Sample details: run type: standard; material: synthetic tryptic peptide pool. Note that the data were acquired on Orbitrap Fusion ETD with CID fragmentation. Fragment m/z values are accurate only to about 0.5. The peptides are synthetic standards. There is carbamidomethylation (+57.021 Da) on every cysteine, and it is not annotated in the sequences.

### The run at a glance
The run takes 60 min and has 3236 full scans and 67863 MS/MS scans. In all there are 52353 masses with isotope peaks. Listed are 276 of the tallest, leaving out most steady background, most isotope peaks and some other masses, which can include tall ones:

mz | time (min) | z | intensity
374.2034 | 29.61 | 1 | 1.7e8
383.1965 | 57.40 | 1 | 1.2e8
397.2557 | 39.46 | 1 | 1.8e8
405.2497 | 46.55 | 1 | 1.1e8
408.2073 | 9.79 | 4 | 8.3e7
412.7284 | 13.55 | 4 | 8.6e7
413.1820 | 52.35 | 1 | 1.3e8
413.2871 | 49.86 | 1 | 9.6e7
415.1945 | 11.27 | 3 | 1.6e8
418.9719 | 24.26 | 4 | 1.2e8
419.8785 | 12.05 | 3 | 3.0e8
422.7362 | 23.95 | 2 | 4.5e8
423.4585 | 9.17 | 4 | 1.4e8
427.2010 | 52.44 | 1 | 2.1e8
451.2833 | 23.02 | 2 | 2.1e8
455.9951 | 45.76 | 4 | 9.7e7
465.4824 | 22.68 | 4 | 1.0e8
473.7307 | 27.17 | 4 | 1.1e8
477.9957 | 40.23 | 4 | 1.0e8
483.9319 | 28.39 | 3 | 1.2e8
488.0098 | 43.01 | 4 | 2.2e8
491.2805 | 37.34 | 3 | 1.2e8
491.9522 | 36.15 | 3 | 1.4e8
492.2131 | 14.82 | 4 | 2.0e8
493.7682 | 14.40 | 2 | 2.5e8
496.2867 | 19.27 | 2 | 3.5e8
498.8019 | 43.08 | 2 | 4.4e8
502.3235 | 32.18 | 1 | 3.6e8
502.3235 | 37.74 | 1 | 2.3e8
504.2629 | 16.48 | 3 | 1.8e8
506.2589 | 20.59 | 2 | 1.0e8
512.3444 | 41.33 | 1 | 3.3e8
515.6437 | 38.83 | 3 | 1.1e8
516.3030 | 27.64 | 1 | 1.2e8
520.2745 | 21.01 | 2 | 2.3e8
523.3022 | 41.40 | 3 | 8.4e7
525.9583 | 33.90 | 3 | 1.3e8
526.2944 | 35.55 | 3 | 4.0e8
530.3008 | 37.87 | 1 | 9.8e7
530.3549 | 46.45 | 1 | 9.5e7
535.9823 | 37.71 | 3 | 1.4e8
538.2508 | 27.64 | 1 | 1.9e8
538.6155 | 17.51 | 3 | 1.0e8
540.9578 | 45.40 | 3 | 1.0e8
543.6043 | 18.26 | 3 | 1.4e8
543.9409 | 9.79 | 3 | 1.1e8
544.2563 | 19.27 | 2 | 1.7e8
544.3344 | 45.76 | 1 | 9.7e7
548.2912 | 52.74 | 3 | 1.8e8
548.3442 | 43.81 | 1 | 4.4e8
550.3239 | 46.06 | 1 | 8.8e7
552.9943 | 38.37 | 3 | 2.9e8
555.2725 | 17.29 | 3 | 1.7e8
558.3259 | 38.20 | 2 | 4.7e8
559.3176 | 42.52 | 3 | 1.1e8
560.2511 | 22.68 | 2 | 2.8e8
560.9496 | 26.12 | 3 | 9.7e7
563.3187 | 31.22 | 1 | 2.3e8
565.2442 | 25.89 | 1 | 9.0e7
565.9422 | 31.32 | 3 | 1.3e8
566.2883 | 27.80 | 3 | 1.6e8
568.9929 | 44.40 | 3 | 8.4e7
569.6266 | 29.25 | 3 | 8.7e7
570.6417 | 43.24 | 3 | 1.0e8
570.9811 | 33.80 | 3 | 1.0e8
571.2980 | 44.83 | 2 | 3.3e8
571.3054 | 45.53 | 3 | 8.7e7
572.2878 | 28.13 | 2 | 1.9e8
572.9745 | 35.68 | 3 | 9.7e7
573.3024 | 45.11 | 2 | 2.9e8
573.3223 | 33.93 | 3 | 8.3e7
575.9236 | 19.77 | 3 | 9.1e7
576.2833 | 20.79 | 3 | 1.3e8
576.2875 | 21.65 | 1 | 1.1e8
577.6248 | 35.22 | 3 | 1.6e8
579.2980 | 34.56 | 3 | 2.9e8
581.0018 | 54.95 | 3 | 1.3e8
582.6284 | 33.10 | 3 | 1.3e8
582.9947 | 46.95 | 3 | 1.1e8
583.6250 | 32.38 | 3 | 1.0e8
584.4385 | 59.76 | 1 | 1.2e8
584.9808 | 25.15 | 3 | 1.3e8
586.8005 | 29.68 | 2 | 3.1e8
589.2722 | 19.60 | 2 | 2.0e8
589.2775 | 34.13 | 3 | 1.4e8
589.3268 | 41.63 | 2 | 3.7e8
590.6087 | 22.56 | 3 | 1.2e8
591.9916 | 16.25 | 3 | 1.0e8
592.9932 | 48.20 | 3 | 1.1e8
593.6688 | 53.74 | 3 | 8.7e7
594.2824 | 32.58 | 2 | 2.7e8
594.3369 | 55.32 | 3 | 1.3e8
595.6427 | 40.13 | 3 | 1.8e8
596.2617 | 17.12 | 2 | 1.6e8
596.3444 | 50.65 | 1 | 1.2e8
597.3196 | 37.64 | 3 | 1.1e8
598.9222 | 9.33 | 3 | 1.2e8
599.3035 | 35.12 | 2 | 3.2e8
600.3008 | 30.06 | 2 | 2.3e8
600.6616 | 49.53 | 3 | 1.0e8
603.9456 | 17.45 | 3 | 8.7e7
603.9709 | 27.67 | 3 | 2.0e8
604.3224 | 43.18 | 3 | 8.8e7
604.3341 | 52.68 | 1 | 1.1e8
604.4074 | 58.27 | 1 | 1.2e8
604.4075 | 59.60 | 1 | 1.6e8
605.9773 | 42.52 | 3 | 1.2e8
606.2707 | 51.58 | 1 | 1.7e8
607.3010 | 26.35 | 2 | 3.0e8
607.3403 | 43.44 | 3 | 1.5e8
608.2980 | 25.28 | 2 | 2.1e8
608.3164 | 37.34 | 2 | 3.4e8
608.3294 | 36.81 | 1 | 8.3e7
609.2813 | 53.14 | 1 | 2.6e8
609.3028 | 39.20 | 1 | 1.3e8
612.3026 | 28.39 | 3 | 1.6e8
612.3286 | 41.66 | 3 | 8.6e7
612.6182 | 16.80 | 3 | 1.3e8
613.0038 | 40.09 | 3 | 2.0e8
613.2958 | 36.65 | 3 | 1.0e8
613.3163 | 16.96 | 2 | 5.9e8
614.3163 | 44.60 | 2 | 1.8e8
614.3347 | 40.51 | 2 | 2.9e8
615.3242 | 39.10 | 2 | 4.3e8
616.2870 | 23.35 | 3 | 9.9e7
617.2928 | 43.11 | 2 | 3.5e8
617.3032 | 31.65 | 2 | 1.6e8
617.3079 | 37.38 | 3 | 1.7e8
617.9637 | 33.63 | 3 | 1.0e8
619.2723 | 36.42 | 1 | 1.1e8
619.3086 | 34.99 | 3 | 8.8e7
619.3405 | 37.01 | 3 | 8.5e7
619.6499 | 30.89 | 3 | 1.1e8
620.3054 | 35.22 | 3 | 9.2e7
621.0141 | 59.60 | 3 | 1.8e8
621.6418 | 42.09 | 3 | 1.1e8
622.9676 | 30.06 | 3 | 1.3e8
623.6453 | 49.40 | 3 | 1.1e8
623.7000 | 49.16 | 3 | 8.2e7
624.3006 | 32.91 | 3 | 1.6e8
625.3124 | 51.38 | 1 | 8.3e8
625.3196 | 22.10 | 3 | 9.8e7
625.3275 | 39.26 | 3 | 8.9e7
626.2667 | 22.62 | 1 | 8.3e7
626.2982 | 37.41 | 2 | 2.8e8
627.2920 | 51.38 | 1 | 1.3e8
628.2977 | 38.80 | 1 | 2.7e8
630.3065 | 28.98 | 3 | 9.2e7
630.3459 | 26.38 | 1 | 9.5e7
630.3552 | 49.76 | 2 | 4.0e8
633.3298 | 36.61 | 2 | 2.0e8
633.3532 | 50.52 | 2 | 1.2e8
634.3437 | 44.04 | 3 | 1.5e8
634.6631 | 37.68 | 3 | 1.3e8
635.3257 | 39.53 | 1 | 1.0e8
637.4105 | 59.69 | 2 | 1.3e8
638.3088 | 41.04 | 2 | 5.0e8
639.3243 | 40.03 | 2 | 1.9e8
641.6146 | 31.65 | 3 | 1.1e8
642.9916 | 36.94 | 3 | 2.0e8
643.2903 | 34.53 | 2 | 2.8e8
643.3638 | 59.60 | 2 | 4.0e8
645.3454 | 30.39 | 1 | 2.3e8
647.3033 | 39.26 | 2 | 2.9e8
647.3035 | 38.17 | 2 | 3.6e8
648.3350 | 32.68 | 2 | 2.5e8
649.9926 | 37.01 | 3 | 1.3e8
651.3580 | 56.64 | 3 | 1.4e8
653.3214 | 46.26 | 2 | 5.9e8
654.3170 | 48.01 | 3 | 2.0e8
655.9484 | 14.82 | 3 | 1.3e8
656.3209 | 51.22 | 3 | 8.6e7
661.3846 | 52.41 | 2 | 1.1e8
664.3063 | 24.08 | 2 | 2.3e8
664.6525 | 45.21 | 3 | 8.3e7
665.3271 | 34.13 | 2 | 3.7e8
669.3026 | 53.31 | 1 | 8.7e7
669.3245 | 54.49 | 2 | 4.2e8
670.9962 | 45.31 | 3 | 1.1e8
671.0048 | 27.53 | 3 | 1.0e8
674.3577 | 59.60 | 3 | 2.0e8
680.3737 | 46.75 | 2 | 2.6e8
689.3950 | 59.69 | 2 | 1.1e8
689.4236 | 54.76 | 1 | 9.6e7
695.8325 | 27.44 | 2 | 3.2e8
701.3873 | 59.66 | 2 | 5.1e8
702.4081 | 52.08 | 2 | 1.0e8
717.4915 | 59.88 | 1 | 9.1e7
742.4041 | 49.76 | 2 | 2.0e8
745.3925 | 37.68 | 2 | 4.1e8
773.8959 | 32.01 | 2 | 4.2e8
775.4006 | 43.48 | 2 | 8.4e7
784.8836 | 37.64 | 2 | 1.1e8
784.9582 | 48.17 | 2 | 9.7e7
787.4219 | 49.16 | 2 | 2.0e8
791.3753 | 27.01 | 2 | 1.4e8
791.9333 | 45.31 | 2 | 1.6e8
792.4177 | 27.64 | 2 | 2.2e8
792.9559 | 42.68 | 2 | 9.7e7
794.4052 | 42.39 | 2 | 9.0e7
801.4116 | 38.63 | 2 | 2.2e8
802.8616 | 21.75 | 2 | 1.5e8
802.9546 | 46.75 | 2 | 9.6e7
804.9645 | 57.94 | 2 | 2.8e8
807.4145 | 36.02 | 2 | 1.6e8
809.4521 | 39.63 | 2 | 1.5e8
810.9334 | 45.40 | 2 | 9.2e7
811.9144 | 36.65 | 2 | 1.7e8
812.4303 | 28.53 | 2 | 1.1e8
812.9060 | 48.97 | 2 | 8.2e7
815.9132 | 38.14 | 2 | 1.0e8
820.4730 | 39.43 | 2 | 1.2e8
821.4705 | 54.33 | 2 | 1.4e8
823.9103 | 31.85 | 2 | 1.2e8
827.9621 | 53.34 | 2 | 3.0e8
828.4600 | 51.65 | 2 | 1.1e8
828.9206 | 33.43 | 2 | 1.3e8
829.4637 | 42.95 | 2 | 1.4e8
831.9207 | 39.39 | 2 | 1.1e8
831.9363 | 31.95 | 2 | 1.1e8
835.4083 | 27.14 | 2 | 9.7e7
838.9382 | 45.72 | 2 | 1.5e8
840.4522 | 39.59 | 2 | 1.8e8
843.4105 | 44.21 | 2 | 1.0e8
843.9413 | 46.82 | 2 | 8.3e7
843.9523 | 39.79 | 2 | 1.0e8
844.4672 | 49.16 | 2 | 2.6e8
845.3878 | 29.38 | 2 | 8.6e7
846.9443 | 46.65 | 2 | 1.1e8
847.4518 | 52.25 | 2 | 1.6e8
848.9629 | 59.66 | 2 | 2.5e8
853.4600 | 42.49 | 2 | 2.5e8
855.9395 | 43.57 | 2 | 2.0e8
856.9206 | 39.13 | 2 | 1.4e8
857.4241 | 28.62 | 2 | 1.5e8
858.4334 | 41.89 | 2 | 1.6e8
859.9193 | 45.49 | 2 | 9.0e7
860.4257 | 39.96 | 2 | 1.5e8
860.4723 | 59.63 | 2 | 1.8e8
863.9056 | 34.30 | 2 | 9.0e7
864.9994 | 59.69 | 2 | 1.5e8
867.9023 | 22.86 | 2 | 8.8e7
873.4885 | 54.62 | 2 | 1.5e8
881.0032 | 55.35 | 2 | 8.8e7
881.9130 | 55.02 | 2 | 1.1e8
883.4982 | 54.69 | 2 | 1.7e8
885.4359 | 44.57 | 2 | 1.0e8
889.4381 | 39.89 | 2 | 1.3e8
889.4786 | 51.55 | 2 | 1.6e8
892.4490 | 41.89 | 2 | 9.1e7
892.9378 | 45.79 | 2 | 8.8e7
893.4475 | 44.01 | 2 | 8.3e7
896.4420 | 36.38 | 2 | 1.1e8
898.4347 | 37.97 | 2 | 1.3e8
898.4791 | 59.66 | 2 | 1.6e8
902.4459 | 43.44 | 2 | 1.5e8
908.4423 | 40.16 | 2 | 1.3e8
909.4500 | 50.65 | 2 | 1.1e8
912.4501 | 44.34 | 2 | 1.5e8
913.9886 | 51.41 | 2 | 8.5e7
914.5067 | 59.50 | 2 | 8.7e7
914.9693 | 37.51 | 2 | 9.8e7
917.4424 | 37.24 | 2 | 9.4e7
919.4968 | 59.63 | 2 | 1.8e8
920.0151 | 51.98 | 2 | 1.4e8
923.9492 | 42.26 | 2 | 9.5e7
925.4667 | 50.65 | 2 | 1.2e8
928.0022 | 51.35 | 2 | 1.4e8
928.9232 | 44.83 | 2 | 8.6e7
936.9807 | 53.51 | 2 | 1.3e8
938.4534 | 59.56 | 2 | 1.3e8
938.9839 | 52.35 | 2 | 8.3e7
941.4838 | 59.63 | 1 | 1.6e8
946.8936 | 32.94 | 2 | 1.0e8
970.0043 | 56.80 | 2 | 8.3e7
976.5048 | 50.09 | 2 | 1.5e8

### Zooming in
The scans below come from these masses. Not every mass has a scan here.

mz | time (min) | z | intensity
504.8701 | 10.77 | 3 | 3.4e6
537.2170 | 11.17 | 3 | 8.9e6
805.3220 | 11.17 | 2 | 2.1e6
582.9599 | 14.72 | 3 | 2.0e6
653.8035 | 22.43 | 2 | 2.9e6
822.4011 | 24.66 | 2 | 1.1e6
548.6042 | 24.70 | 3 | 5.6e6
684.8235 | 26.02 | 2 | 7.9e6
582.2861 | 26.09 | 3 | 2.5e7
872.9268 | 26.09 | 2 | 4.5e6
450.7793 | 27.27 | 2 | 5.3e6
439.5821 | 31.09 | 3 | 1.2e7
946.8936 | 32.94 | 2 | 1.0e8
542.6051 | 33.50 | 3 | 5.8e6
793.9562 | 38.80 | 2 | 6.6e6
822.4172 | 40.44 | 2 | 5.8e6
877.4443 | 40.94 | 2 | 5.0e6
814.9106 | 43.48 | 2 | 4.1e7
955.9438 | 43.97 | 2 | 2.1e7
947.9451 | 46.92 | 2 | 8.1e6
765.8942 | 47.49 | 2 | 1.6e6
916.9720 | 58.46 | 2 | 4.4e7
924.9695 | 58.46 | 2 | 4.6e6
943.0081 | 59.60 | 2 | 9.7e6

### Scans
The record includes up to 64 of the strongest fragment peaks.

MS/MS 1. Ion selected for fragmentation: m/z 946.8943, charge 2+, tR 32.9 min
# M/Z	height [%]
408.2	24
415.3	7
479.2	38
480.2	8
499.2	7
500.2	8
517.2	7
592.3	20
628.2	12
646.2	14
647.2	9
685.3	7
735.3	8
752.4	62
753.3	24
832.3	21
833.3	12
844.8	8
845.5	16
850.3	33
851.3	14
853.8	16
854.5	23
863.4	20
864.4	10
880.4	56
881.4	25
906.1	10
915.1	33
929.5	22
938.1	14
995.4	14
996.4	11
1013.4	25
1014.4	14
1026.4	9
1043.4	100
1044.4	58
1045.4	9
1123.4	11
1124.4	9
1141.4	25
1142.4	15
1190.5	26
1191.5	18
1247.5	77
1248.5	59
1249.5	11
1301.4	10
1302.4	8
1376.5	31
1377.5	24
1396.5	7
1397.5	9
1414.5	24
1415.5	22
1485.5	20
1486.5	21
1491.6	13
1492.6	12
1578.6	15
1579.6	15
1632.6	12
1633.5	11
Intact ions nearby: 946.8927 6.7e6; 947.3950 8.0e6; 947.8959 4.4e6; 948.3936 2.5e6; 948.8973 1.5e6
Likeliest peptide: GEQSDEGFYQCLAM[Oxidation]NK
Confidence: 99%
Identified fragments: 408.2 [y3]; 479.2 [y4]; 480.2 [y4 13C]; 499.2 [b5-18]; 500.2 [b5-17]; 517.2 [b5]; 592.3 [y5]; 628.2 [b6-18]; 646.2 [b6]; 685.3 [b7-18]; 735.3 [y6-17]; 752.4 [y6]; 753.3 [y6 13C]; 832.3 [b8-18]; 844.8 [y14-18^2]; 850.3 [b8]; 851.3 [b8 13C]; 853.8 [y14^2]; 863.4 [y7-17]; 864.4 [y7-17 13C]; 880.4 [y7]; 881.4 [y7 13C]; 938.1 [parent-18^2]; 995.4 [b9-18]; 1013.4 [b9]; 1014.4 [b9 13C]; 1026.4 [y8-17]; 1043.4 [y8]; 1044.4 [y8 13C]; 1123.4 [b10-18]; 1141.4 [b10]; 1142.4 [b10 13C]; 1190.5 [y9]; 1191.5 [y9 13C]; 1247.5 [y10]; 1248.5 [y10 13C]; 1301.4 [b11]; 1302.4 [b11 13C]; 1376.5 [y11]; 1377.5 [y11 13C]; 1396.5 [b12-18]; 1397.5 [b12-17]; 1414.5 [b12]; 1415.5 [b12 13C]; 1485.5 [b13]; 1486.5 [b13 13C]; 1491.6 [y12]; 1492.6 [y12 13C]; 1578.6 [y13]; 1579.6 [y13 13C]; 1632.6 [b14]; 1633.5 [b14 13C]

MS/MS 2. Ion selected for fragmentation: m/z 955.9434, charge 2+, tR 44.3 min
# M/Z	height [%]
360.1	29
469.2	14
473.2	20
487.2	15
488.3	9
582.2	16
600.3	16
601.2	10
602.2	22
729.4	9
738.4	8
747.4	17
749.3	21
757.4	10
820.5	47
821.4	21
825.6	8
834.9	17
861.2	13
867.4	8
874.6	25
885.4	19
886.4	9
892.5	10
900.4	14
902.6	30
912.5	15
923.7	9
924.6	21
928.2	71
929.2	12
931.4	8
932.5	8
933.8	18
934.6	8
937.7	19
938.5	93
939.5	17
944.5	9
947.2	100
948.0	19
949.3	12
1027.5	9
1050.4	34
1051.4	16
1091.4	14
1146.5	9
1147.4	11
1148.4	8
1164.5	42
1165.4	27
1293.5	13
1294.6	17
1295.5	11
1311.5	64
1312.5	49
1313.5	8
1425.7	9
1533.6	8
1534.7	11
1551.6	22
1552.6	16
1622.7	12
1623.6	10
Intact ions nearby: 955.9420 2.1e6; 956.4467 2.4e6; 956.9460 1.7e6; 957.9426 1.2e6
Likeliest peptide: EIDEIFNTEAM[Oxidation]ELANR
Confidence: 99%
Identified fragments: 360.1 [y3]; 469.2 [b4-18]; 473.2 [y4]; 487.2 [b4]; 582.2 [b5-18]; 600.3 [b5]; 602.2 [y5]; 747.4 [b6]; 749.3 [y6]; 820.5 [y7]; 821.4 [y7 13C]; 825.6 [y14-18^2]; 834.9 [y14^2]; 861.2 [b7]; 931.4 [y8-18]; 947.2 [parent-18^2]; 949.3 [y8]; 1050.4 [y9]; 1051.4 [y9 13C]; 1091.4 [b9]; 1146.5 [y10-18]; 1147.4 [y10-17]; 1148.4 [y10-17 13C]; 1164.5 [y10]; 1165.4 [y10 13C]; 1293.5 [y11-18]; 1294.6 [y11-17]; 1295.5 [y11-17 13C]; 1311.5 [y11]; 1312.5 [y11 13C]; 1533.6 [b13-18]; 1534.7 [b13-17]; 1551.6 [b13]; 1552.6 [b13 13C]; 1622.7 [b14]; 1623.6 [b14 13C]

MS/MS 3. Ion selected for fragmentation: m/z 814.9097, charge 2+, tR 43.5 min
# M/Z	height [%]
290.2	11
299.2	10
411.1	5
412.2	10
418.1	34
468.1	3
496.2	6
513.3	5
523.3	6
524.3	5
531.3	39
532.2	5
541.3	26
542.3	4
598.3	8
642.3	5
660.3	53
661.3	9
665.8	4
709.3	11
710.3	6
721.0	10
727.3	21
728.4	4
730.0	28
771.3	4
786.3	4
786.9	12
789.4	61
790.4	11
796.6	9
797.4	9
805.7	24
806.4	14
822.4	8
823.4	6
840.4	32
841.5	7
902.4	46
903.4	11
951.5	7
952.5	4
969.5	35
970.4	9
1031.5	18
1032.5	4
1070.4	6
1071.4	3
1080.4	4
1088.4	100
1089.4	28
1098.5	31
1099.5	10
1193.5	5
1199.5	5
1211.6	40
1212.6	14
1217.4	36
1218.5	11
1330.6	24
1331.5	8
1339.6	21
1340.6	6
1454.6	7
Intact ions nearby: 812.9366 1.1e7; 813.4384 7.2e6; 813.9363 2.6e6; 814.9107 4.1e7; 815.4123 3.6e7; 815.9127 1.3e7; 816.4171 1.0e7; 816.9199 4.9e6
Likeliest peptide: GLQLEGELEELRQD
Confidence: 95%
Identified fragments: 299.2 [b3]; 412.2 [b4]; 418.1 [y3]; 523.3 [b5-18]; 531.3 [y4]; 532.2 [y4 13C]; 541.3 [b5]; 542.3 [b5 13C]; 598.3 [b6]; 642.3 [y5-18]; 660.3 [y5]; 661.3 [y5 13C]; 665.8 [y11^2]; 709.3 [b7-18]; 721.0 [y12-18^2]; 727.3 [b7]; 728.4 [b7 13C]; 730.0 [y12^2]; 771.3 [y6-18]; 786.3 [y13^2]; 789.4 [y6]; 790.4 [y6 13C]; 805.7 [parent-18^2]; 822.4 [b8-18]; 840.4 [b8]; 841.5 [b8 13C]; 902.4 [y7]; 903.4 [y7 13C]; 951.5 [b9-18]; 969.5 [b9]; 970.4 [b9 13C]; 1031.5 [y8]; 1032.5 [y8 13C]; 1080.4 [b10-18]; 1088.4 [y9]; 1089.4 [y9 13C]; 1098.5 [b10]; 1099.5 [b10 13C]; 1193.5 [b11-18]; 1199.5 [y10-18]; 1211.6 [b11]; 1212.6 [b11 13C]; 1217.4 [y10]; 1218.5 [y10 13C]; 1330.6 [y11]; 1331.5 [y11 13C]

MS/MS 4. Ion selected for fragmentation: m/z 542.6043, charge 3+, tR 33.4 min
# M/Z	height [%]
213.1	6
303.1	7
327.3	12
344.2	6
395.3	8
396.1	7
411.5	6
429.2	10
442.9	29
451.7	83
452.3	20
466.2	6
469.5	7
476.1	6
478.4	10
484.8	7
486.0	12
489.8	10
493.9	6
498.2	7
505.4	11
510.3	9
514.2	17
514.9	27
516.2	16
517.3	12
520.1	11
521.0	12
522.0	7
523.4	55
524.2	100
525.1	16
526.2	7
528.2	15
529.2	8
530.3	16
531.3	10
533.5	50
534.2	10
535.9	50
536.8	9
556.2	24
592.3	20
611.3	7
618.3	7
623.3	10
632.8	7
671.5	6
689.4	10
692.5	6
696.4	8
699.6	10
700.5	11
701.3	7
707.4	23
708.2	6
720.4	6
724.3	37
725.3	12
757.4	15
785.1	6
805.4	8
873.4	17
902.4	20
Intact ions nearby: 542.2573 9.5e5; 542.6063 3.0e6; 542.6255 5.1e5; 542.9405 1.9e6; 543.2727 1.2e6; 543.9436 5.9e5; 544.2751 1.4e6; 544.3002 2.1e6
Likeliest peptide: PDMVIPAPGSYDVHK
Confidence: 99%
Identified fragments: 213.1 [b2]; 344.2 [b3]; 451.7 [y8^2]; 498.2 [y4]; 528.2 [a5]; 535.9 [y10^2]; 556.2 [b5]; 592.3 [y11^2]; 707.4 [y13^2]; 724.3 [b7]; 725.3 [b7 13C]; 805.4 [y7]; 902.4 [y8]

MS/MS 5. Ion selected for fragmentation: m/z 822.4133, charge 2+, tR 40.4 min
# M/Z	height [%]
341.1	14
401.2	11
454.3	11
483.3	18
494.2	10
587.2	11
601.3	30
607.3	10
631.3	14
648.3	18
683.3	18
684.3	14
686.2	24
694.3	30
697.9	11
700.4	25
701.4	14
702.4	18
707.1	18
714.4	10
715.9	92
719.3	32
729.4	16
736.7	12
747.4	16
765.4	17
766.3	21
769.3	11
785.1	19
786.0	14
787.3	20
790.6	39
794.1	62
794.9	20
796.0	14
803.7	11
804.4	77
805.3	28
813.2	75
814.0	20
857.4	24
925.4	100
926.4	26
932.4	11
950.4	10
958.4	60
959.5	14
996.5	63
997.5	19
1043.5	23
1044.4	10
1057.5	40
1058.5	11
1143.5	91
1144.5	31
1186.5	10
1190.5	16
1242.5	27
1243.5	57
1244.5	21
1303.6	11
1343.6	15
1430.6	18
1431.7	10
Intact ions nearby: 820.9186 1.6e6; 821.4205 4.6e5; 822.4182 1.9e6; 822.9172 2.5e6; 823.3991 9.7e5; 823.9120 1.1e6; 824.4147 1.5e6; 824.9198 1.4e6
Likeliest peptide: NVSTVM[Oxidation]APNLFLHQG
Confidence: 99%
Identified fragments: 341.1 [y3]; 454.3 [y4]; 483.3 [b5-18]; 601.3 [y5]; 631.3 [b6-17]; 648.3 [b6]; 714.4 [y6]; 715.9 [y13^2]; 719.3 [b7]; 765.4 [y14^2]; 813.2 [parent-18^2]; 925.4 [y8]; 926.4 [y8 13C]; 996.5 [y9]; 997.5 [y9 13C]; 1043.5 [b10]; 1044.4 [b10 13C]; 1143.5 [y10]; 1144.5 [y10 13C]; 1190.5 [b11]; 1242.5 [y11]; 1303.6 [b12]; 1343.6 [y12]; 1430.6 [y13]; 1431.7 [y13 13C]

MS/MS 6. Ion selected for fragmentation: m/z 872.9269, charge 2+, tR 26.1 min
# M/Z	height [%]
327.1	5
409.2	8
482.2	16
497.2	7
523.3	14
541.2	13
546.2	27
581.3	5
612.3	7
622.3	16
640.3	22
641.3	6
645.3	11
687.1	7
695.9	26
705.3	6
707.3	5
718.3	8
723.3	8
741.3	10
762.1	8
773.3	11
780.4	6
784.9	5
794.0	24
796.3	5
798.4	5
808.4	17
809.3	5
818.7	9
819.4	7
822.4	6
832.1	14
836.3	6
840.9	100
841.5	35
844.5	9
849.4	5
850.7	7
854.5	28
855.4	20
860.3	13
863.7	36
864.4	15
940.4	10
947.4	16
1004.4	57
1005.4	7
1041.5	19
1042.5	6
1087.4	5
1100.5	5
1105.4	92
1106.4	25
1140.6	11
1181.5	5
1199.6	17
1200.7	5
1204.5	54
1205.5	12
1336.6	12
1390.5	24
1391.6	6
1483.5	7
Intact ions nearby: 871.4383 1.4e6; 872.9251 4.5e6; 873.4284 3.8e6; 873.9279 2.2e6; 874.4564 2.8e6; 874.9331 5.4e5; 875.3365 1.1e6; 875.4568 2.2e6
Likeliest peptide: TGPVWVTGSSQVHM[Oxidation]SR
Confidence: 99%
Identified fragments: 327.1 [a4]; 409.2 [y3]; 523.3 [b5-18]; 541.2 [b5]; 546.2 [y4]; 612.3 [a6]; 622.3 [b6-18]; 640.3 [b6]; 641.3 [b6 13C]; 645.3 [y5]; 695.9 [y12^2]; 723.3 [b7-18]; 741.3 [b7]; 773.3 [y6]; 780.4 [b8-18]; 784.9 [y14-18^2]; 794.0 [y14^2]; 798.4 [b8]; 822.4 [y15^2]; 860.3 [y7]; 863.7 [parent-18^2]; 947.4 [y8]; 1004.4 [y9]; 1005.4 [y9 13C]; 1087.4 [y10-18]; 1100.5 [b11]; 1105.4 [y10]; 1106.4 [y10 13C]; 1181.5 [b12-18]; 1199.6 [b12]; 1200.7 [b12 13C]; 1204.5 [y11]; 1205.5 [y11 13C]; 1336.6 [b13]; 1390.5 [y12]; 1391.6 [y12 13C]; 1483.5 [b14]

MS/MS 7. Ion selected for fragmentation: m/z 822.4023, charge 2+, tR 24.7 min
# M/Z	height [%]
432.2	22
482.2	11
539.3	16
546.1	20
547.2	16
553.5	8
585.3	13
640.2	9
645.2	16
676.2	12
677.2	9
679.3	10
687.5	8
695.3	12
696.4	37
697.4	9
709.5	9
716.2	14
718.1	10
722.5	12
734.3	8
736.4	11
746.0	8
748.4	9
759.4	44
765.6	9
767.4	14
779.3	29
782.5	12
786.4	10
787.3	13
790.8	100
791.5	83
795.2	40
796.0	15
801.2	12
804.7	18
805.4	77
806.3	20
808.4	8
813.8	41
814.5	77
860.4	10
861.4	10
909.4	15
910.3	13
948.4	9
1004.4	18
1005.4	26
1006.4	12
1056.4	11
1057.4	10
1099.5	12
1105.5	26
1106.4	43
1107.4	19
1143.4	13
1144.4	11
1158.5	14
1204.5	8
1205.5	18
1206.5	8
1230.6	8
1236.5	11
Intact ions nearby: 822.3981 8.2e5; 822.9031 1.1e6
Relative to scan 6, the neutral mass is about 101.05 Da lighter. The peaks in common include scan 6's y4, y5, y7, y9, y10 and y11. Shifted by that mass: scan 6's b6 to 539.3 (b5 here), b7 to 640.2 (b6 here).
Likeliest peptide: GPVWVTGSSQVHM[Oxidation]SR
Confidence: 90%
Identified fragments: 539.3 [b5]; 546.1 [y4]; 640.2 [b6]; 645.2 [y5]; 679.3 [b7-18]; 813.8 [parent-18^2]; 860.4 [y7]; 1004.4 [y9]; 1105.5 [y10]; 1204.5 [y11]

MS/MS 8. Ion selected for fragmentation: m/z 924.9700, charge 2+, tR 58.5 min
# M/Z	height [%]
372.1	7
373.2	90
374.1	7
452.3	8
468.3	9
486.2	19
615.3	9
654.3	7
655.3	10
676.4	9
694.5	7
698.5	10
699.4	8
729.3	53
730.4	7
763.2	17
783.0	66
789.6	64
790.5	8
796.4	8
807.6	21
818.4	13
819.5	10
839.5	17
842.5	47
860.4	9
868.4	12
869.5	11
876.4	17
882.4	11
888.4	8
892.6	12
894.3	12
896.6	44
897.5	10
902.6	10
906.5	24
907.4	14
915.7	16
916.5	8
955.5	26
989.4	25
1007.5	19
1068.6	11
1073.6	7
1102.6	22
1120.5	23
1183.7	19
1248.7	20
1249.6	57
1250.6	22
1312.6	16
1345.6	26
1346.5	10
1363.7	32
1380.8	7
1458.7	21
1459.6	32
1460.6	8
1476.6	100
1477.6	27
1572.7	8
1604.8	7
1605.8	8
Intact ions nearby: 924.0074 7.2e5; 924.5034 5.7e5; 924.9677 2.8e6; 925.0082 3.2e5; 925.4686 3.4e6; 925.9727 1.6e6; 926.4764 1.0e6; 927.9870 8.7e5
Likeliest peptide: EM[Oxidation]LFEDLLLNEIPEK
Confidence: 99%
Identified fragments: 372.1 [b3-18]; 373.2 [y3]; 374.1 [y3 13C]; 468.3 [y4-18]; 486.2 [y4]; 615.3 [y5]; 729.3 [y6]; 763.2 [b6-18]; 842.5 [y7]; 860.4 [y14^2]; 876.4 [b7-18]; 894.3 [b7]; 955.5 [y8]; 989.4 [b8-18]; 1007.5 [b8]; 1068.6 [y9]; 1102.6 [b9-18]; 1120.5 [b9]; 1183.7 [y10]; 1312.6 [y11]; 1345.6 [b11-18]; 1346.5 [b11-18 13C]; 1363.7 [b11]; 1458.7 [b12-18]; 1459.6 [y12]; 1460.6 [y12 13C]; 1476.6 [b12]; 1477.6 [b12 13C]; 1572.7 [y13]

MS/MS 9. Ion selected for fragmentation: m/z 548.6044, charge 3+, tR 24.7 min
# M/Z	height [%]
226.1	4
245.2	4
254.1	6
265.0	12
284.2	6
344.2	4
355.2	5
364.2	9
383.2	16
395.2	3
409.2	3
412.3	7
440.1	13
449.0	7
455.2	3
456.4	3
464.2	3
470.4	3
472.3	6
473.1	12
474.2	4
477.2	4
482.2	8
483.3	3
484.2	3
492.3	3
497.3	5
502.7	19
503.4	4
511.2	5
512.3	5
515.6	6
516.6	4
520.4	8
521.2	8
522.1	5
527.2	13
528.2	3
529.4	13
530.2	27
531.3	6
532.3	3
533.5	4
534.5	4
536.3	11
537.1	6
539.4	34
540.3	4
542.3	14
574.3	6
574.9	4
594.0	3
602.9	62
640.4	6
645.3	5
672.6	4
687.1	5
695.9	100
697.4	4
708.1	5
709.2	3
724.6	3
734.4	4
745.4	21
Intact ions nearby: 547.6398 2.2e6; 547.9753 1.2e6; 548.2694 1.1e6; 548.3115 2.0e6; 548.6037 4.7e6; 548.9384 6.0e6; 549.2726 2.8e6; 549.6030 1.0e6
Same neutral mass as scan 7, at another charge and at about the same time. Shared peaks include scan 7's b5, b6 and y5.
Likeliest peptide: GPVWVTGSSQVHM[Oxidation]SR
Confidence: 99%
Identified fragments: 254.1 [b3]; 409.2 [y3]; 440.1 [b4]; 502.7 [y9^2]; 521.2 [b5-18]; 539.4 [b5]; 540.3 [b5 13C]; 602.9 [y11^2]; 640.4 [b6]; 645.3 [y5]; 695.9 [y12^2]; 697.4 [b7]; 745.4 [y13^2]

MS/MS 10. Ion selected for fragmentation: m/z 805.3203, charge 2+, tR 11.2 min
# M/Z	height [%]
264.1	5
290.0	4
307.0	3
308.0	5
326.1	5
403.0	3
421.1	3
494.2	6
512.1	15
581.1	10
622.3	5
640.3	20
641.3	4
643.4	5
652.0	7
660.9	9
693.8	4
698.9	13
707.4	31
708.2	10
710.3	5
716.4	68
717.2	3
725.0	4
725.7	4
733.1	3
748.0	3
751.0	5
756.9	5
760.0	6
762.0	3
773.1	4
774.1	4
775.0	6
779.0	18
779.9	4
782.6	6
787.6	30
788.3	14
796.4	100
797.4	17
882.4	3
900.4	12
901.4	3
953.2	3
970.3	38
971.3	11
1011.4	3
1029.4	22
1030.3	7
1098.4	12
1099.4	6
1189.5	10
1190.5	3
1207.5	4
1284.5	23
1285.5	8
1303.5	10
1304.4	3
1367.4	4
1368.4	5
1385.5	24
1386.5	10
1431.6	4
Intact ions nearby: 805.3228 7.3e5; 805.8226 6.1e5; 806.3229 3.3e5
Likeliest peptide: SHTGEKPYECNQC
Confidence: 99%
Identified fragments: 290.0 [y2-17]; 307.0 [y2]; 308.0 [b3-18]; 326.1 [b3]; 403.0 [y3-18]; 421.1 [y3]; 494.2 [b5-18]; 512.1 [b5]; 581.1 [y4]; 622.3 [b6-18]; 640.3 [b6]; 641.3 [b6 13C]; 707.4 [b12-18^2]; 710.3 [y5]; 716.4 [b12^2]; 762.0 [y12^2]; 796.4 [parent-18^2]; 882.4 [b8-18]; 900.4 [b8]; 901.4 [b8 13C]; 953.2 [y7-17]; 970.3 [y7]; 971.3 [y7 13C]; 1011.4 [b9-18]; 1029.4 [b9]; 1030.3 [b9 13C]; 1098.4 [y8]; 1099.4 [y8 13C]; 1189.5 [b10]; 1190.5 [b10 13C]; 1284.5 [y10]; 1303.5 [b11]; 1304.4 [b11 13C]; 1367.4 [y11-18]; 1368.4 [y11-17]; 1385.5 [y11]; 1386.5 [y11 13C]; 1431.6 [b12]

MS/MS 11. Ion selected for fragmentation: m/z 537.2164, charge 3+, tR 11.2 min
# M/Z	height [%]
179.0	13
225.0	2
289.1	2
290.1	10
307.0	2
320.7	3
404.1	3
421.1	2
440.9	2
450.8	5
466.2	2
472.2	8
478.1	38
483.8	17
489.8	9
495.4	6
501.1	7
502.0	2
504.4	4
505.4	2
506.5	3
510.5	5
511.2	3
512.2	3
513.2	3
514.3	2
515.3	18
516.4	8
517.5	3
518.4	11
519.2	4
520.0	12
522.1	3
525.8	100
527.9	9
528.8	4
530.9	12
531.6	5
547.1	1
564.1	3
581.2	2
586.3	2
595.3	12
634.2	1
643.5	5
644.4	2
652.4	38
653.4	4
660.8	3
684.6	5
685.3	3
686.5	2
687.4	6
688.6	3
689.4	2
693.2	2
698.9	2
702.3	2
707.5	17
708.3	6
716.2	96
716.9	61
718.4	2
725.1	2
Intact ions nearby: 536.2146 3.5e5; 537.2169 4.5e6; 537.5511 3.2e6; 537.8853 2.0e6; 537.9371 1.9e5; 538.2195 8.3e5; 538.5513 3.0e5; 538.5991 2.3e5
The same neutral mass as scan 10, in a different charge state and at about the same time. Shared peaks include scan 10's b5, b12^2, y2, y3 and y4.
Likeliest peptide: SHTGEKPYECNQC
Confidence: 99%
Identified fragments: 179.0 [y1]; 225.0 [b2]; 290.1 [y2-17]; 307.0 [y2]; 320.7 [b6^2]; 421.1 [y3]; 450.8 [b8^2]; 478.1 [b12^3]; 512.2 [b5]; 515.3 [b9^2]; 581.2 [y4]; 595.3 [b10^2]; 652.4 [b11^2]; 707.5 [b12-18^2]; 716.2 [b12^2]

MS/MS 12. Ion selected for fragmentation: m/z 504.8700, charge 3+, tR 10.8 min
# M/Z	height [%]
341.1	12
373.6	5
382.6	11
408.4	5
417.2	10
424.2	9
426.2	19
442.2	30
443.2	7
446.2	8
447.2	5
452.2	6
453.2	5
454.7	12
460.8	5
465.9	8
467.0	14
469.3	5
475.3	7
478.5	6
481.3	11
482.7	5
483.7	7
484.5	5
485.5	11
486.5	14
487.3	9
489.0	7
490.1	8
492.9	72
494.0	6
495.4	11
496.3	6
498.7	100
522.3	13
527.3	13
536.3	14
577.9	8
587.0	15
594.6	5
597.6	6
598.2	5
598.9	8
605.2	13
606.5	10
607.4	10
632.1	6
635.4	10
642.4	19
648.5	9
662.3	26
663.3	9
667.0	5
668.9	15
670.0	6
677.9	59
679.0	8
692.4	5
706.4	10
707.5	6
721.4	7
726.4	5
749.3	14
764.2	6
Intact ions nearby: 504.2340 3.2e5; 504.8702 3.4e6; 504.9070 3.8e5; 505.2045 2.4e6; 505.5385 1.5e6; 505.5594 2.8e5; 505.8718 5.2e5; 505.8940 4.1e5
Likeliest peptide: ASCRCESGYTGQH
Confidence: 99%
Identified fragments: 341.1 [y3]; 382.6 [b6^2]; 424.2 [y4-18]; 426.2 [b7^2]; 442.2 [y4]; 443.2 [y4 13C]; 454.7 [b8^2]; 498.7 [parent-18^3]; 536.3 [b9^2]; 587.0 [b10^2]; 605.2 [y5]; 662.3 [y6]; 663.3 [y6 13C]; 677.9 [y11^2]; 721.4 [y12^2]; 749.3 [y7]; 764.2 [b6]

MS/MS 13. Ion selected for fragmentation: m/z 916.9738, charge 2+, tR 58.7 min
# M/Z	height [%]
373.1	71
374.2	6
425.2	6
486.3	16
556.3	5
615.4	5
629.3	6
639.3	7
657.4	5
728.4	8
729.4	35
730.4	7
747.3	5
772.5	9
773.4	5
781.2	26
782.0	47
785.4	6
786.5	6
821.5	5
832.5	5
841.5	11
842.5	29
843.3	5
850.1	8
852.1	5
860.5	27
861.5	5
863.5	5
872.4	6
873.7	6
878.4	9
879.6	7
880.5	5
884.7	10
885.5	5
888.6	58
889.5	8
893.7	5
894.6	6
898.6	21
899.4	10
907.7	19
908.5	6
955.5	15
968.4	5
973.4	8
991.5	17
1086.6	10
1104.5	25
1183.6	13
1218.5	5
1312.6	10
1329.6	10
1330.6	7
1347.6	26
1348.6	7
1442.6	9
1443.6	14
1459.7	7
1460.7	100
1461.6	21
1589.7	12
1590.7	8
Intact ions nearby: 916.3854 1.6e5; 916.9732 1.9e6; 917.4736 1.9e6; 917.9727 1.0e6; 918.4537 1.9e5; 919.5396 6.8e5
Against scan 8, the neutral mass is about 15.99 Da lighter. Shared peaks include scan 8's y4, y5, y6, y7, y8, y10, y11 and y12. Shifted by that mass: that scan's b7 to 878.4, b8 to 991.5, b9 to 1104.5, b11 to 1347.6, b12 to 1460.7.
Likeliest peptide: EMLFEDLLLNEIPEK
Confidence: 99%
Identified fragments: 373.1 [y3]; 374.2 [b3]; 486.3 [y4]; 615.4 [y5]; 729.4 [y6]; 747.3 [b6-18]; 842.5 [y7]; 843.3 [y7 13C]; 878.4 [b7]; 955.5 [y8]; 973.4 [b8-18]; 991.5 [b8]; 1086.6 [b9-18]; 1104.5 [b9]; 1183.6 [y10]; 1218.5 [b10]; 1312.6 [y11]; 1329.6 [b11-18]; 1347.6 [b11]; 1348.6 [b11 13C]; 1442.6 [b12-18 or y12-17]; 1443.6 [b12-17]; 1459.7 [y12]; 1460.7 [b12]; 1461.6 [b12 13C]

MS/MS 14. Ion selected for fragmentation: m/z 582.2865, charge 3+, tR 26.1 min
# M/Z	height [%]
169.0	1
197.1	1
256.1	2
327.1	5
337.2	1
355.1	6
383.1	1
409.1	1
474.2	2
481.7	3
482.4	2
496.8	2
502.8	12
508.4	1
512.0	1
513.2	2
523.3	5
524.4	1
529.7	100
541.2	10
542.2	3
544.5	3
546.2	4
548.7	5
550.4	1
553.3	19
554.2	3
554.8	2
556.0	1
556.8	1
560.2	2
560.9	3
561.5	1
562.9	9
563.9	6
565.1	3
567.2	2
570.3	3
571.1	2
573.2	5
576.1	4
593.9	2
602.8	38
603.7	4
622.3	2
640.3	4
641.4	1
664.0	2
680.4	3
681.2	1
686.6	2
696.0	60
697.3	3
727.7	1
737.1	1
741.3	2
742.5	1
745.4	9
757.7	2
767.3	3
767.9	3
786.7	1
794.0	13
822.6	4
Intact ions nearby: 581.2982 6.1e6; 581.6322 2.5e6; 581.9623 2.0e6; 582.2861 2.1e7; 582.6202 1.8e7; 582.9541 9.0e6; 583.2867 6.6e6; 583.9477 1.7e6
The same neutral mass as scan 6, in a different charge state and at about the same time. Recurring here: that scan's b5, b6, b7, y4, y12^2, y14^2 and y15^2.
Likeliest peptide: TGPVWVTGSSQVHM[Oxidation]SR
Confidence: 99%
Identified fragments: 355.1 [b4]; 502.8 [y9^2]; 529.7 [y14^3]; 541.2 [b5]; 542.2 [b5 13C]; 546.2 [y4]; 553.3 [y10^2]; 602.8 [y11^2]; 640.3 [b6]; 641.4 [b6 13C]; 696.0 [y12^2]; 741.3 [b7]; 742.5 [b7 13C]; 745.4 [y13^2]; 794.0 [y14^2]; 822.6 [y15^2]

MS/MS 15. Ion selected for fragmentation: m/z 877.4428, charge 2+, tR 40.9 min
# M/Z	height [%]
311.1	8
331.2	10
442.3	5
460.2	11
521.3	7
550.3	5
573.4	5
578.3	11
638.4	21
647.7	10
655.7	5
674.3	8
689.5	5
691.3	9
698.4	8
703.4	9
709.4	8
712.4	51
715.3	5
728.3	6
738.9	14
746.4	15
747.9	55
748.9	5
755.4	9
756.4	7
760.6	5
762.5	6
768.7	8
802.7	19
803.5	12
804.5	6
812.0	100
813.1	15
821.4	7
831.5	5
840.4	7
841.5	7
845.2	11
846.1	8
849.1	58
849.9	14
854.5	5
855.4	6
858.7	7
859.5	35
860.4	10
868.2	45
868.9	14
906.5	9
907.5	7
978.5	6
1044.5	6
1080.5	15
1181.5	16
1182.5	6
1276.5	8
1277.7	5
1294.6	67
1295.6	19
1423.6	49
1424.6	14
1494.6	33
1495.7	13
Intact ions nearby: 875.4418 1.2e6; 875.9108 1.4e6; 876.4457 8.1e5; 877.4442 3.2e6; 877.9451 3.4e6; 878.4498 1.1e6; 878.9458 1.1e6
Likeliest peptide: VLELQAHCETLEAQL
Confidence: 99%
Identified fragments: 331.2 [y3]; 442.3 [y4-18]; 460.2 [y4]; 573.4 [y5]; 647.7 [b11^2]; 674.3 [y6]; 712.4 [b12^2]; 747.9 [b13^2]; 812.0 [b14^2]; 868.2 [parent-18^2]; 1080.5 [b9]; 1181.5 [b10]; 1182.5 [b10 13C]; 1276.5 [b11-18]; 1294.6 [b11]; 1295.6 [b11 13C]; 1423.6 [b12]; 1424.6 [b12 13C]; 1494.6 [b13]; 1495.7 [b13 13C]

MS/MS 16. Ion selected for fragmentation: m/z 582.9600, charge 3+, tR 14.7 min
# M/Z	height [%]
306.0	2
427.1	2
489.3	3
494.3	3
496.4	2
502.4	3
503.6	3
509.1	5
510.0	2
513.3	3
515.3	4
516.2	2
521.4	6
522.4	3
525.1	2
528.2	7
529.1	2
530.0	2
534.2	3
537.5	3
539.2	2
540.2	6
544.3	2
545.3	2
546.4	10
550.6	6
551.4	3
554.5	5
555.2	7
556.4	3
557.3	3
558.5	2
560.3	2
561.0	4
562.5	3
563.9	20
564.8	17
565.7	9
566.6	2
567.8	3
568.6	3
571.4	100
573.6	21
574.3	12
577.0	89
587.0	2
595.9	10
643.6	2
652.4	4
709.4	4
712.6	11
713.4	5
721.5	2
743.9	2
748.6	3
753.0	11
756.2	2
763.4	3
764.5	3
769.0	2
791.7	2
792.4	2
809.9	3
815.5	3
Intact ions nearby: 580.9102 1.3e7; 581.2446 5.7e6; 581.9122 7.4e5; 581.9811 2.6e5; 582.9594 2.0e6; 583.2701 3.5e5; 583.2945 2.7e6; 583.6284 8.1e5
Likeliest peptide: QNSNLVNHQRIHTGE
Confidence: 99%
Identified fragments: 306.0 [y3]; 546.4 [y9^2]; 577.0 [parent-18^3]; 595.9 [y10^2]; 712.6 [b12-18^2 or y6]; 753.0 [y13^2]

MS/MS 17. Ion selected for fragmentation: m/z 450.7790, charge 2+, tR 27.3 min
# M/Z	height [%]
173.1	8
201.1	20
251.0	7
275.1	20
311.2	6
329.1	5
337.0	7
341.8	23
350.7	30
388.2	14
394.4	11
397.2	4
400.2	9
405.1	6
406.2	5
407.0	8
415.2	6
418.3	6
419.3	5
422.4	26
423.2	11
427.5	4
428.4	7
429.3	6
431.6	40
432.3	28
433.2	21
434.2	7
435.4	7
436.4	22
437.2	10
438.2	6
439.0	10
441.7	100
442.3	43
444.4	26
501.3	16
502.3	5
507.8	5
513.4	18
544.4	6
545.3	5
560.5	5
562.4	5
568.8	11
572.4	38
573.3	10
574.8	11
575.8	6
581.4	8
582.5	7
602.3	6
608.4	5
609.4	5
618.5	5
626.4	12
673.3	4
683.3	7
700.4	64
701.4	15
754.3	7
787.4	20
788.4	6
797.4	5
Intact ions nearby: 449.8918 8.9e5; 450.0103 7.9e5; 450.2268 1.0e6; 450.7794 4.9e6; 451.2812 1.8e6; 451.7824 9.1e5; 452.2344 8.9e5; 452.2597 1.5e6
Likeliest peptide: LSQALLGAK
Confidence: 99%
Identified fragments: 173.1 [a2]; 201.1 [b2]; 275.1 [y3]; 311.2 [b3-18]; 329.1 [b3]; 350.7 [y7^2]; 388.2 [y4]; 394.4 [y8^2]; 400.2 [b4]; 441.7 [parent-18^2]; 501.3 [y5]; 502.3 [y5 13C]; 572.4 [y6]; 573.3 [y6 13C]; 608.4 [b6-18]; 609.4 [b6-17]; 626.4 [b6]; 700.4 [y7]; 701.4 [y7 13C]; 754.3 [b8]; 787.4 [y8]; 788.4 [y8 13C]

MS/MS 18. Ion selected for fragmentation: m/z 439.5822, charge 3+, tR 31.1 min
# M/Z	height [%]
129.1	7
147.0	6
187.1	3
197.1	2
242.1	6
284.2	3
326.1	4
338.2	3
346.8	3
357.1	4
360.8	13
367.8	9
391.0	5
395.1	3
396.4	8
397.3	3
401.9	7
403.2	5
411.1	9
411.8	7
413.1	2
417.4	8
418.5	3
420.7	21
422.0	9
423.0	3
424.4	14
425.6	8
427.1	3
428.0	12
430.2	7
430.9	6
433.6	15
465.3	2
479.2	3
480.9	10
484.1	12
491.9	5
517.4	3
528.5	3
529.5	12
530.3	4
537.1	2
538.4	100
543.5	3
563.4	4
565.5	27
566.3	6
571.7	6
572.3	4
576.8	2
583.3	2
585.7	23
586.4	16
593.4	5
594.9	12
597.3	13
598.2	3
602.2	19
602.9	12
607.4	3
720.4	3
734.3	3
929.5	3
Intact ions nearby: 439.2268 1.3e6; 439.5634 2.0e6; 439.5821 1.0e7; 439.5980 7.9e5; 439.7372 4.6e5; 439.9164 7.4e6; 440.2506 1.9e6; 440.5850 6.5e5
Likeliest peptide: LKDILHLAEHQ
Confidence: 99%
Identified fragments: 129.1 [y1-18]; 147.0 [y1]; 242.1 [b2]; 284.2 [y2]; 357.1 [b3]; 360.8 [b6^2]; 367.8 [y6^2]; 395.1 [y3-18]; 413.1 [y3]; 417.4 [b7^2]; 424.4 [y7^2]; 433.6 [parent-18^3]; 480.9 [y8^2]; 484.1 [y4]; 517.4 [b9^2]; 529.5 [y9-18^2]; 538.4 [y9^2]; 565.5 [b5-18]; 566.3 [b5-18 13C]; 583.3 [b5]; 585.7 [b10^2]; 597.3 [y5]; 598.2 [y5 13C]; 602.2 [y10^2]; 720.4 [b6]; 734.3 [y6]

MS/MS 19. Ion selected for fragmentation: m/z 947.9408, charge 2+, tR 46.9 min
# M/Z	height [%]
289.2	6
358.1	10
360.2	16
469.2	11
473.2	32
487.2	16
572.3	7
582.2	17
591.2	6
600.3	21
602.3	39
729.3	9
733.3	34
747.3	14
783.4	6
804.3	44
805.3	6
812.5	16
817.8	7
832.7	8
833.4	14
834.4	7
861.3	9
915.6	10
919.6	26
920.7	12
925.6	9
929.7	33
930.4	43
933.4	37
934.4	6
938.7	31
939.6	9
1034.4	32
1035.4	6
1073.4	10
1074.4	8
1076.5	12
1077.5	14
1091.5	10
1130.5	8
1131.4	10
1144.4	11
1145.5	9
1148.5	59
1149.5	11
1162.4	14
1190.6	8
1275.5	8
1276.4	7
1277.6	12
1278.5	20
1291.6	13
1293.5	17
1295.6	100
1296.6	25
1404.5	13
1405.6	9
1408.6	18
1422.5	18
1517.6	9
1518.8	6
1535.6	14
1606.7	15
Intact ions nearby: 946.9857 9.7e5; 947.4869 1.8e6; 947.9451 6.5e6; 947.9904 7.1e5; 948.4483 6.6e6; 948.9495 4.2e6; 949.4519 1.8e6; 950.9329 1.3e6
Relative to scan 2, this peptide measures about 16.01 Da lighter. Recurring here: scan 2's b4, b5, b6, b7, b9, y3, y4 and y5. Shifted by that mass: scan 2's b13 to 1535.6, b14 to 1606.7, y6 to 733.3, y7 to 804.3, y8 to 933.4.
Likeliest peptide: EIDEIFNTEAMELANR
Confidence: 90%
Identified fragments: 289.2 [y2]; 358.1 [b3]; 360.2 [y3]; 469.2 [b4-18]; 473.2 [y4]; 487.2 [b4]; 572.3 [a5]; 582.2 [b5-18]; 600.3 [b5]; 602.3 [y5]; 729.3 [b6-18]; 733.3 [y6]; 747.3 [b6]; 804.3 [y7]; 805.3 [y7 13C]; 817.8 [y14-18^2]; 833.4 [a7]; 861.3 [b7]; 933.4 [y8]; 938.7 [parent-18^2]; 1034.4 [y9]; 1035.4 [y9 13C]; 1073.4 [b9-18]; 1091.5 [b9]; 1130.5 [y10-18]; 1131.4 [y10-17]; 1144.4 [b10-18]; 1148.5 [y10]; 1149.5 [y10 13C]; 1162.4 [b10]; 1275.5 [b11-18]; 1277.6 [y11-18]; 1278.5 [y11-17]; 1293.5 [b11]; 1295.6 [y11]; 1296.6 [y11 13C]; 1404.5 [b12-18]; 1408.6 [y12]; 1422.5 [b12]; 1517.6 [b13-18]; 1535.6 [b13]; 1606.7 [b14]

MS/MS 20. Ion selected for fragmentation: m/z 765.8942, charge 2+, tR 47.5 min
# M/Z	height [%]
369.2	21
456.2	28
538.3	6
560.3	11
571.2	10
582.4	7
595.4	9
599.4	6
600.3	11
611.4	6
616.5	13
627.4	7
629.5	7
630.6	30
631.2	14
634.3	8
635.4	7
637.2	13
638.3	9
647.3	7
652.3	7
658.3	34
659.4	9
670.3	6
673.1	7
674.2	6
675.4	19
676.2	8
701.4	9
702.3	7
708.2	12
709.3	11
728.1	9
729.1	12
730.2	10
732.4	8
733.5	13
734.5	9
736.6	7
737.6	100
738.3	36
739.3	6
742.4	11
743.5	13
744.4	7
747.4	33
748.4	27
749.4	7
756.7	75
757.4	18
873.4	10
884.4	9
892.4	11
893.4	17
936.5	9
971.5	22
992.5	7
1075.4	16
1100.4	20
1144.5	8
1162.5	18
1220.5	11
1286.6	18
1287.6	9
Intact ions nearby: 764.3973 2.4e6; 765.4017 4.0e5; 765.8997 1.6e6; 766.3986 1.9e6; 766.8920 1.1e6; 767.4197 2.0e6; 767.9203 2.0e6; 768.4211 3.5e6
Likeliest peptide: PFSVESLLSDSPPR
Confidence: 99%
Identified fragments: 369.2 [y3]; 456.2 [y4]; 560.3 [b5]; 571.2 [y5]; 600.3 [y11^2]; 647.3 [b6]; 658.3 [y6]; 659.4 [y6 13C]; 732.4 [a7]; 742.4 [b7-18]; 756.7 [parent-18^2]; 873.4 [b8]; 884.4 [y8]; 971.5 [y9]; 1075.4 [b10]; 1100.4 [y10]; 1144.5 [b11-18]; 1162.5 [b11]; 1286.6 [y12]; 1287.6 [y12 13C]

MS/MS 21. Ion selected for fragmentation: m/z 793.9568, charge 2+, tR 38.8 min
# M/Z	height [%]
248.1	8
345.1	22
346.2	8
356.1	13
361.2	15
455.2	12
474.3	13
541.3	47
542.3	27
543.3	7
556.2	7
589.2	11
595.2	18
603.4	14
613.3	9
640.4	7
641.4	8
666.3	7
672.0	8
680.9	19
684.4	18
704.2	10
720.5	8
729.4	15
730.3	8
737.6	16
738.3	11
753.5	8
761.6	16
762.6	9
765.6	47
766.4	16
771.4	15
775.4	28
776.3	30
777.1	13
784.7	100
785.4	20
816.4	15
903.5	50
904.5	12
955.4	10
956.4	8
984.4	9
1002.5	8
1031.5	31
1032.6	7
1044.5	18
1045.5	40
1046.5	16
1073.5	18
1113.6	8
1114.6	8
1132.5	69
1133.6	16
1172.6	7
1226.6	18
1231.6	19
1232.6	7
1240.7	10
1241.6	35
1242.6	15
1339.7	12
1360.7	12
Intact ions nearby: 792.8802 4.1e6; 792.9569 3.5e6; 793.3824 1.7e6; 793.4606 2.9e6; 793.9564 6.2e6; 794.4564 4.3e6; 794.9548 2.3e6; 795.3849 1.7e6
Likeliest peptide: LLEVTQSNVEIITK
Confidence: 99%
Identified fragments: 248.1 [y2]; 356.1 [b3]; 361.2 [y3]; 455.2 [b4]; 474.3 [y4]; 556.2 [b5]; 603.4 [y5]; 666.3 [b6-18]; 672.0 [y12-18^2]; 680.9 [y12^2]; 684.4 [b6]; 737.6 [y13^2]; 771.4 [b7]; 784.7 [parent-18^2]; 816.4 [y7]; 903.5 [y8]; 904.5 [y8 13C]; 984.4 [b9]; 1031.5 [y9]; 1032.6 [y9 13C]; 1113.6 [b10]; 1132.5 [y10]; 1133.6 [y10 13C]; 1226.6 [b11]; 1231.6 [y11]; 1232.6 [y11 13C]; 1339.7 [b12]; 1360.7 [y12]

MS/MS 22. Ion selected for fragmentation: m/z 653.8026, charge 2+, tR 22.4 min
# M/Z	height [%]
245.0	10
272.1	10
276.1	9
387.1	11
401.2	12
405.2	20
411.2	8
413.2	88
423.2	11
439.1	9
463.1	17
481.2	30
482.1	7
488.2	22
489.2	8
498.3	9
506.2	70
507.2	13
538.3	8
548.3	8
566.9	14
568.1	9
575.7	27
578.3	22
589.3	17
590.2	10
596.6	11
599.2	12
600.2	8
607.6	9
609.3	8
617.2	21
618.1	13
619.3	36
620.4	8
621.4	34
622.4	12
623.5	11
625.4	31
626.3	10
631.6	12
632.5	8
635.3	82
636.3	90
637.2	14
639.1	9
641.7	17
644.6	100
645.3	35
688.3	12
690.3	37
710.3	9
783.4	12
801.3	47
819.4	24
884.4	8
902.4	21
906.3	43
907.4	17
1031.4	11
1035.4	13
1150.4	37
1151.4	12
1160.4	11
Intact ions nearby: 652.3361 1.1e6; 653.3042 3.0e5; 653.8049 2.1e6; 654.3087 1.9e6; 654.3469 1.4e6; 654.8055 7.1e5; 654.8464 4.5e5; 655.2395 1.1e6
Likeliest peptide: GVDESEALTEEK
Confidence: 99%
Identified fragments: 272.1 [b3]; 276.1 [y2]; 387.1 [y3-18]; 401.2 [b4]; 405.2 [y3]; 488.2 [b5 or y4-18]; 506.2 [y4]; 507.2 [y4 13C]; 599.2 [b6-18]; 617.2 [b6]; 619.3 [y5]; 620.4 [y5 13C]; 625.4 [y11^2]; 644.6 [parent-18^2]; 688.3 [b7]; 690.3 [y6]; 783.4 [b8-18]; 801.3 [b8]; 819.4 [y7]; 884.4 [b9-18]; 902.4 [b9]; 906.3 [y8]; 907.4 [y8 13C]; 1031.4 [b10]; 1035.4 [y9]; 1150.4 [y10]; 1151.4 [y10 13C]; 1160.4 [b11]

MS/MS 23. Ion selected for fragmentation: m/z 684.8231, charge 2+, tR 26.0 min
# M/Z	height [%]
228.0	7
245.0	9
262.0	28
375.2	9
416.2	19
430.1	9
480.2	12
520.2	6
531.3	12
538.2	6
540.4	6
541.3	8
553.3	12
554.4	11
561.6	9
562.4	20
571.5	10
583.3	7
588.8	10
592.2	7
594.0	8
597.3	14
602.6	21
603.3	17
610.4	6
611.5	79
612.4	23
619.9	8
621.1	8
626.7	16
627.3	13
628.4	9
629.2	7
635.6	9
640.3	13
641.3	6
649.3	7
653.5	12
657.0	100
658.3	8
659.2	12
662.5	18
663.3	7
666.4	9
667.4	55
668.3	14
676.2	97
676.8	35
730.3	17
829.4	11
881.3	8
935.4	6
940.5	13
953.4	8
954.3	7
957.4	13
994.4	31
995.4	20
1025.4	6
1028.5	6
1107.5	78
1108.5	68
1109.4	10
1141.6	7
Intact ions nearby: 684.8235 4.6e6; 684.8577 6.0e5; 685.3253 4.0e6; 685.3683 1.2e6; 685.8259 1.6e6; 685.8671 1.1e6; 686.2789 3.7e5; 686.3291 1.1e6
Likeliest peptide: VSGGQAHEDLLNE
Confidence: 99%
Identified fragments: 245.0 [y2-17]; 262.0 [y2]; 375.2 [y3]; 603.3 [y5]; 611.5 [b12^2]; 676.2 [parent-18^2]; 881.3 [b9]; 940.5 [y8]; 994.4 [b10]; 995.4 [b10 13C]; 1107.5 [b11]; 1108.5 [b11 13C]

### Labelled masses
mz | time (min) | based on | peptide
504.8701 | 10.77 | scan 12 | ASCRCESGYTGQH
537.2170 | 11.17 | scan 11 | SHTGEKPYECNQC
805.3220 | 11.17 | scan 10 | SHTGEKPYECNQC
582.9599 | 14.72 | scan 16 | QNSNLVNHQRIHTGE
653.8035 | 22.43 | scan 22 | GVDESEALTEEK
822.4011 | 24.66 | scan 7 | GPVWVTGSSQVHM[Oxidation]SR
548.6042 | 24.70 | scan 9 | GPVWVTGSSQVHM[Oxidation]SR
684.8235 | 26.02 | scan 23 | VSGGQAHEDLLNE
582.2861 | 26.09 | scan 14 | TGPVWVTGSSQVHM[Oxidation]SR
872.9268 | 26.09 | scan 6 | TGPVWVTGSSQVHM[Oxidation]SR
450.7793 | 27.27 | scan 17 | LSQALLGAK
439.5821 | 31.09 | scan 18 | LKDILHLAEHQ
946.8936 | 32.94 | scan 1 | GEQSDEGFYQCLAM[Oxidation]NK
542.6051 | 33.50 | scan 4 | PDMVIPAPGSYDVHK
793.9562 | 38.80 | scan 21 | LLEVTQSNVEIITK
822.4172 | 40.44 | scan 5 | NVSTVM[Oxidation]APNLFLHQG
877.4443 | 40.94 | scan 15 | VLELQAHCETLEAQL
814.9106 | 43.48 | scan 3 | GLQLEGELEELRQD
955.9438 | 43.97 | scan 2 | EIDEIFNTEAM[Oxidation]ELANR
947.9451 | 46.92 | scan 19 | EIDEIFNTEAMELANR
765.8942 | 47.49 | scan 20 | PFSVESLLSDSPPR
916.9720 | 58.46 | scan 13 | EMLFEDLLLNEIPEK
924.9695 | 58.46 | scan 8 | EM[Oxidation]LFEDLLLNEIPEK
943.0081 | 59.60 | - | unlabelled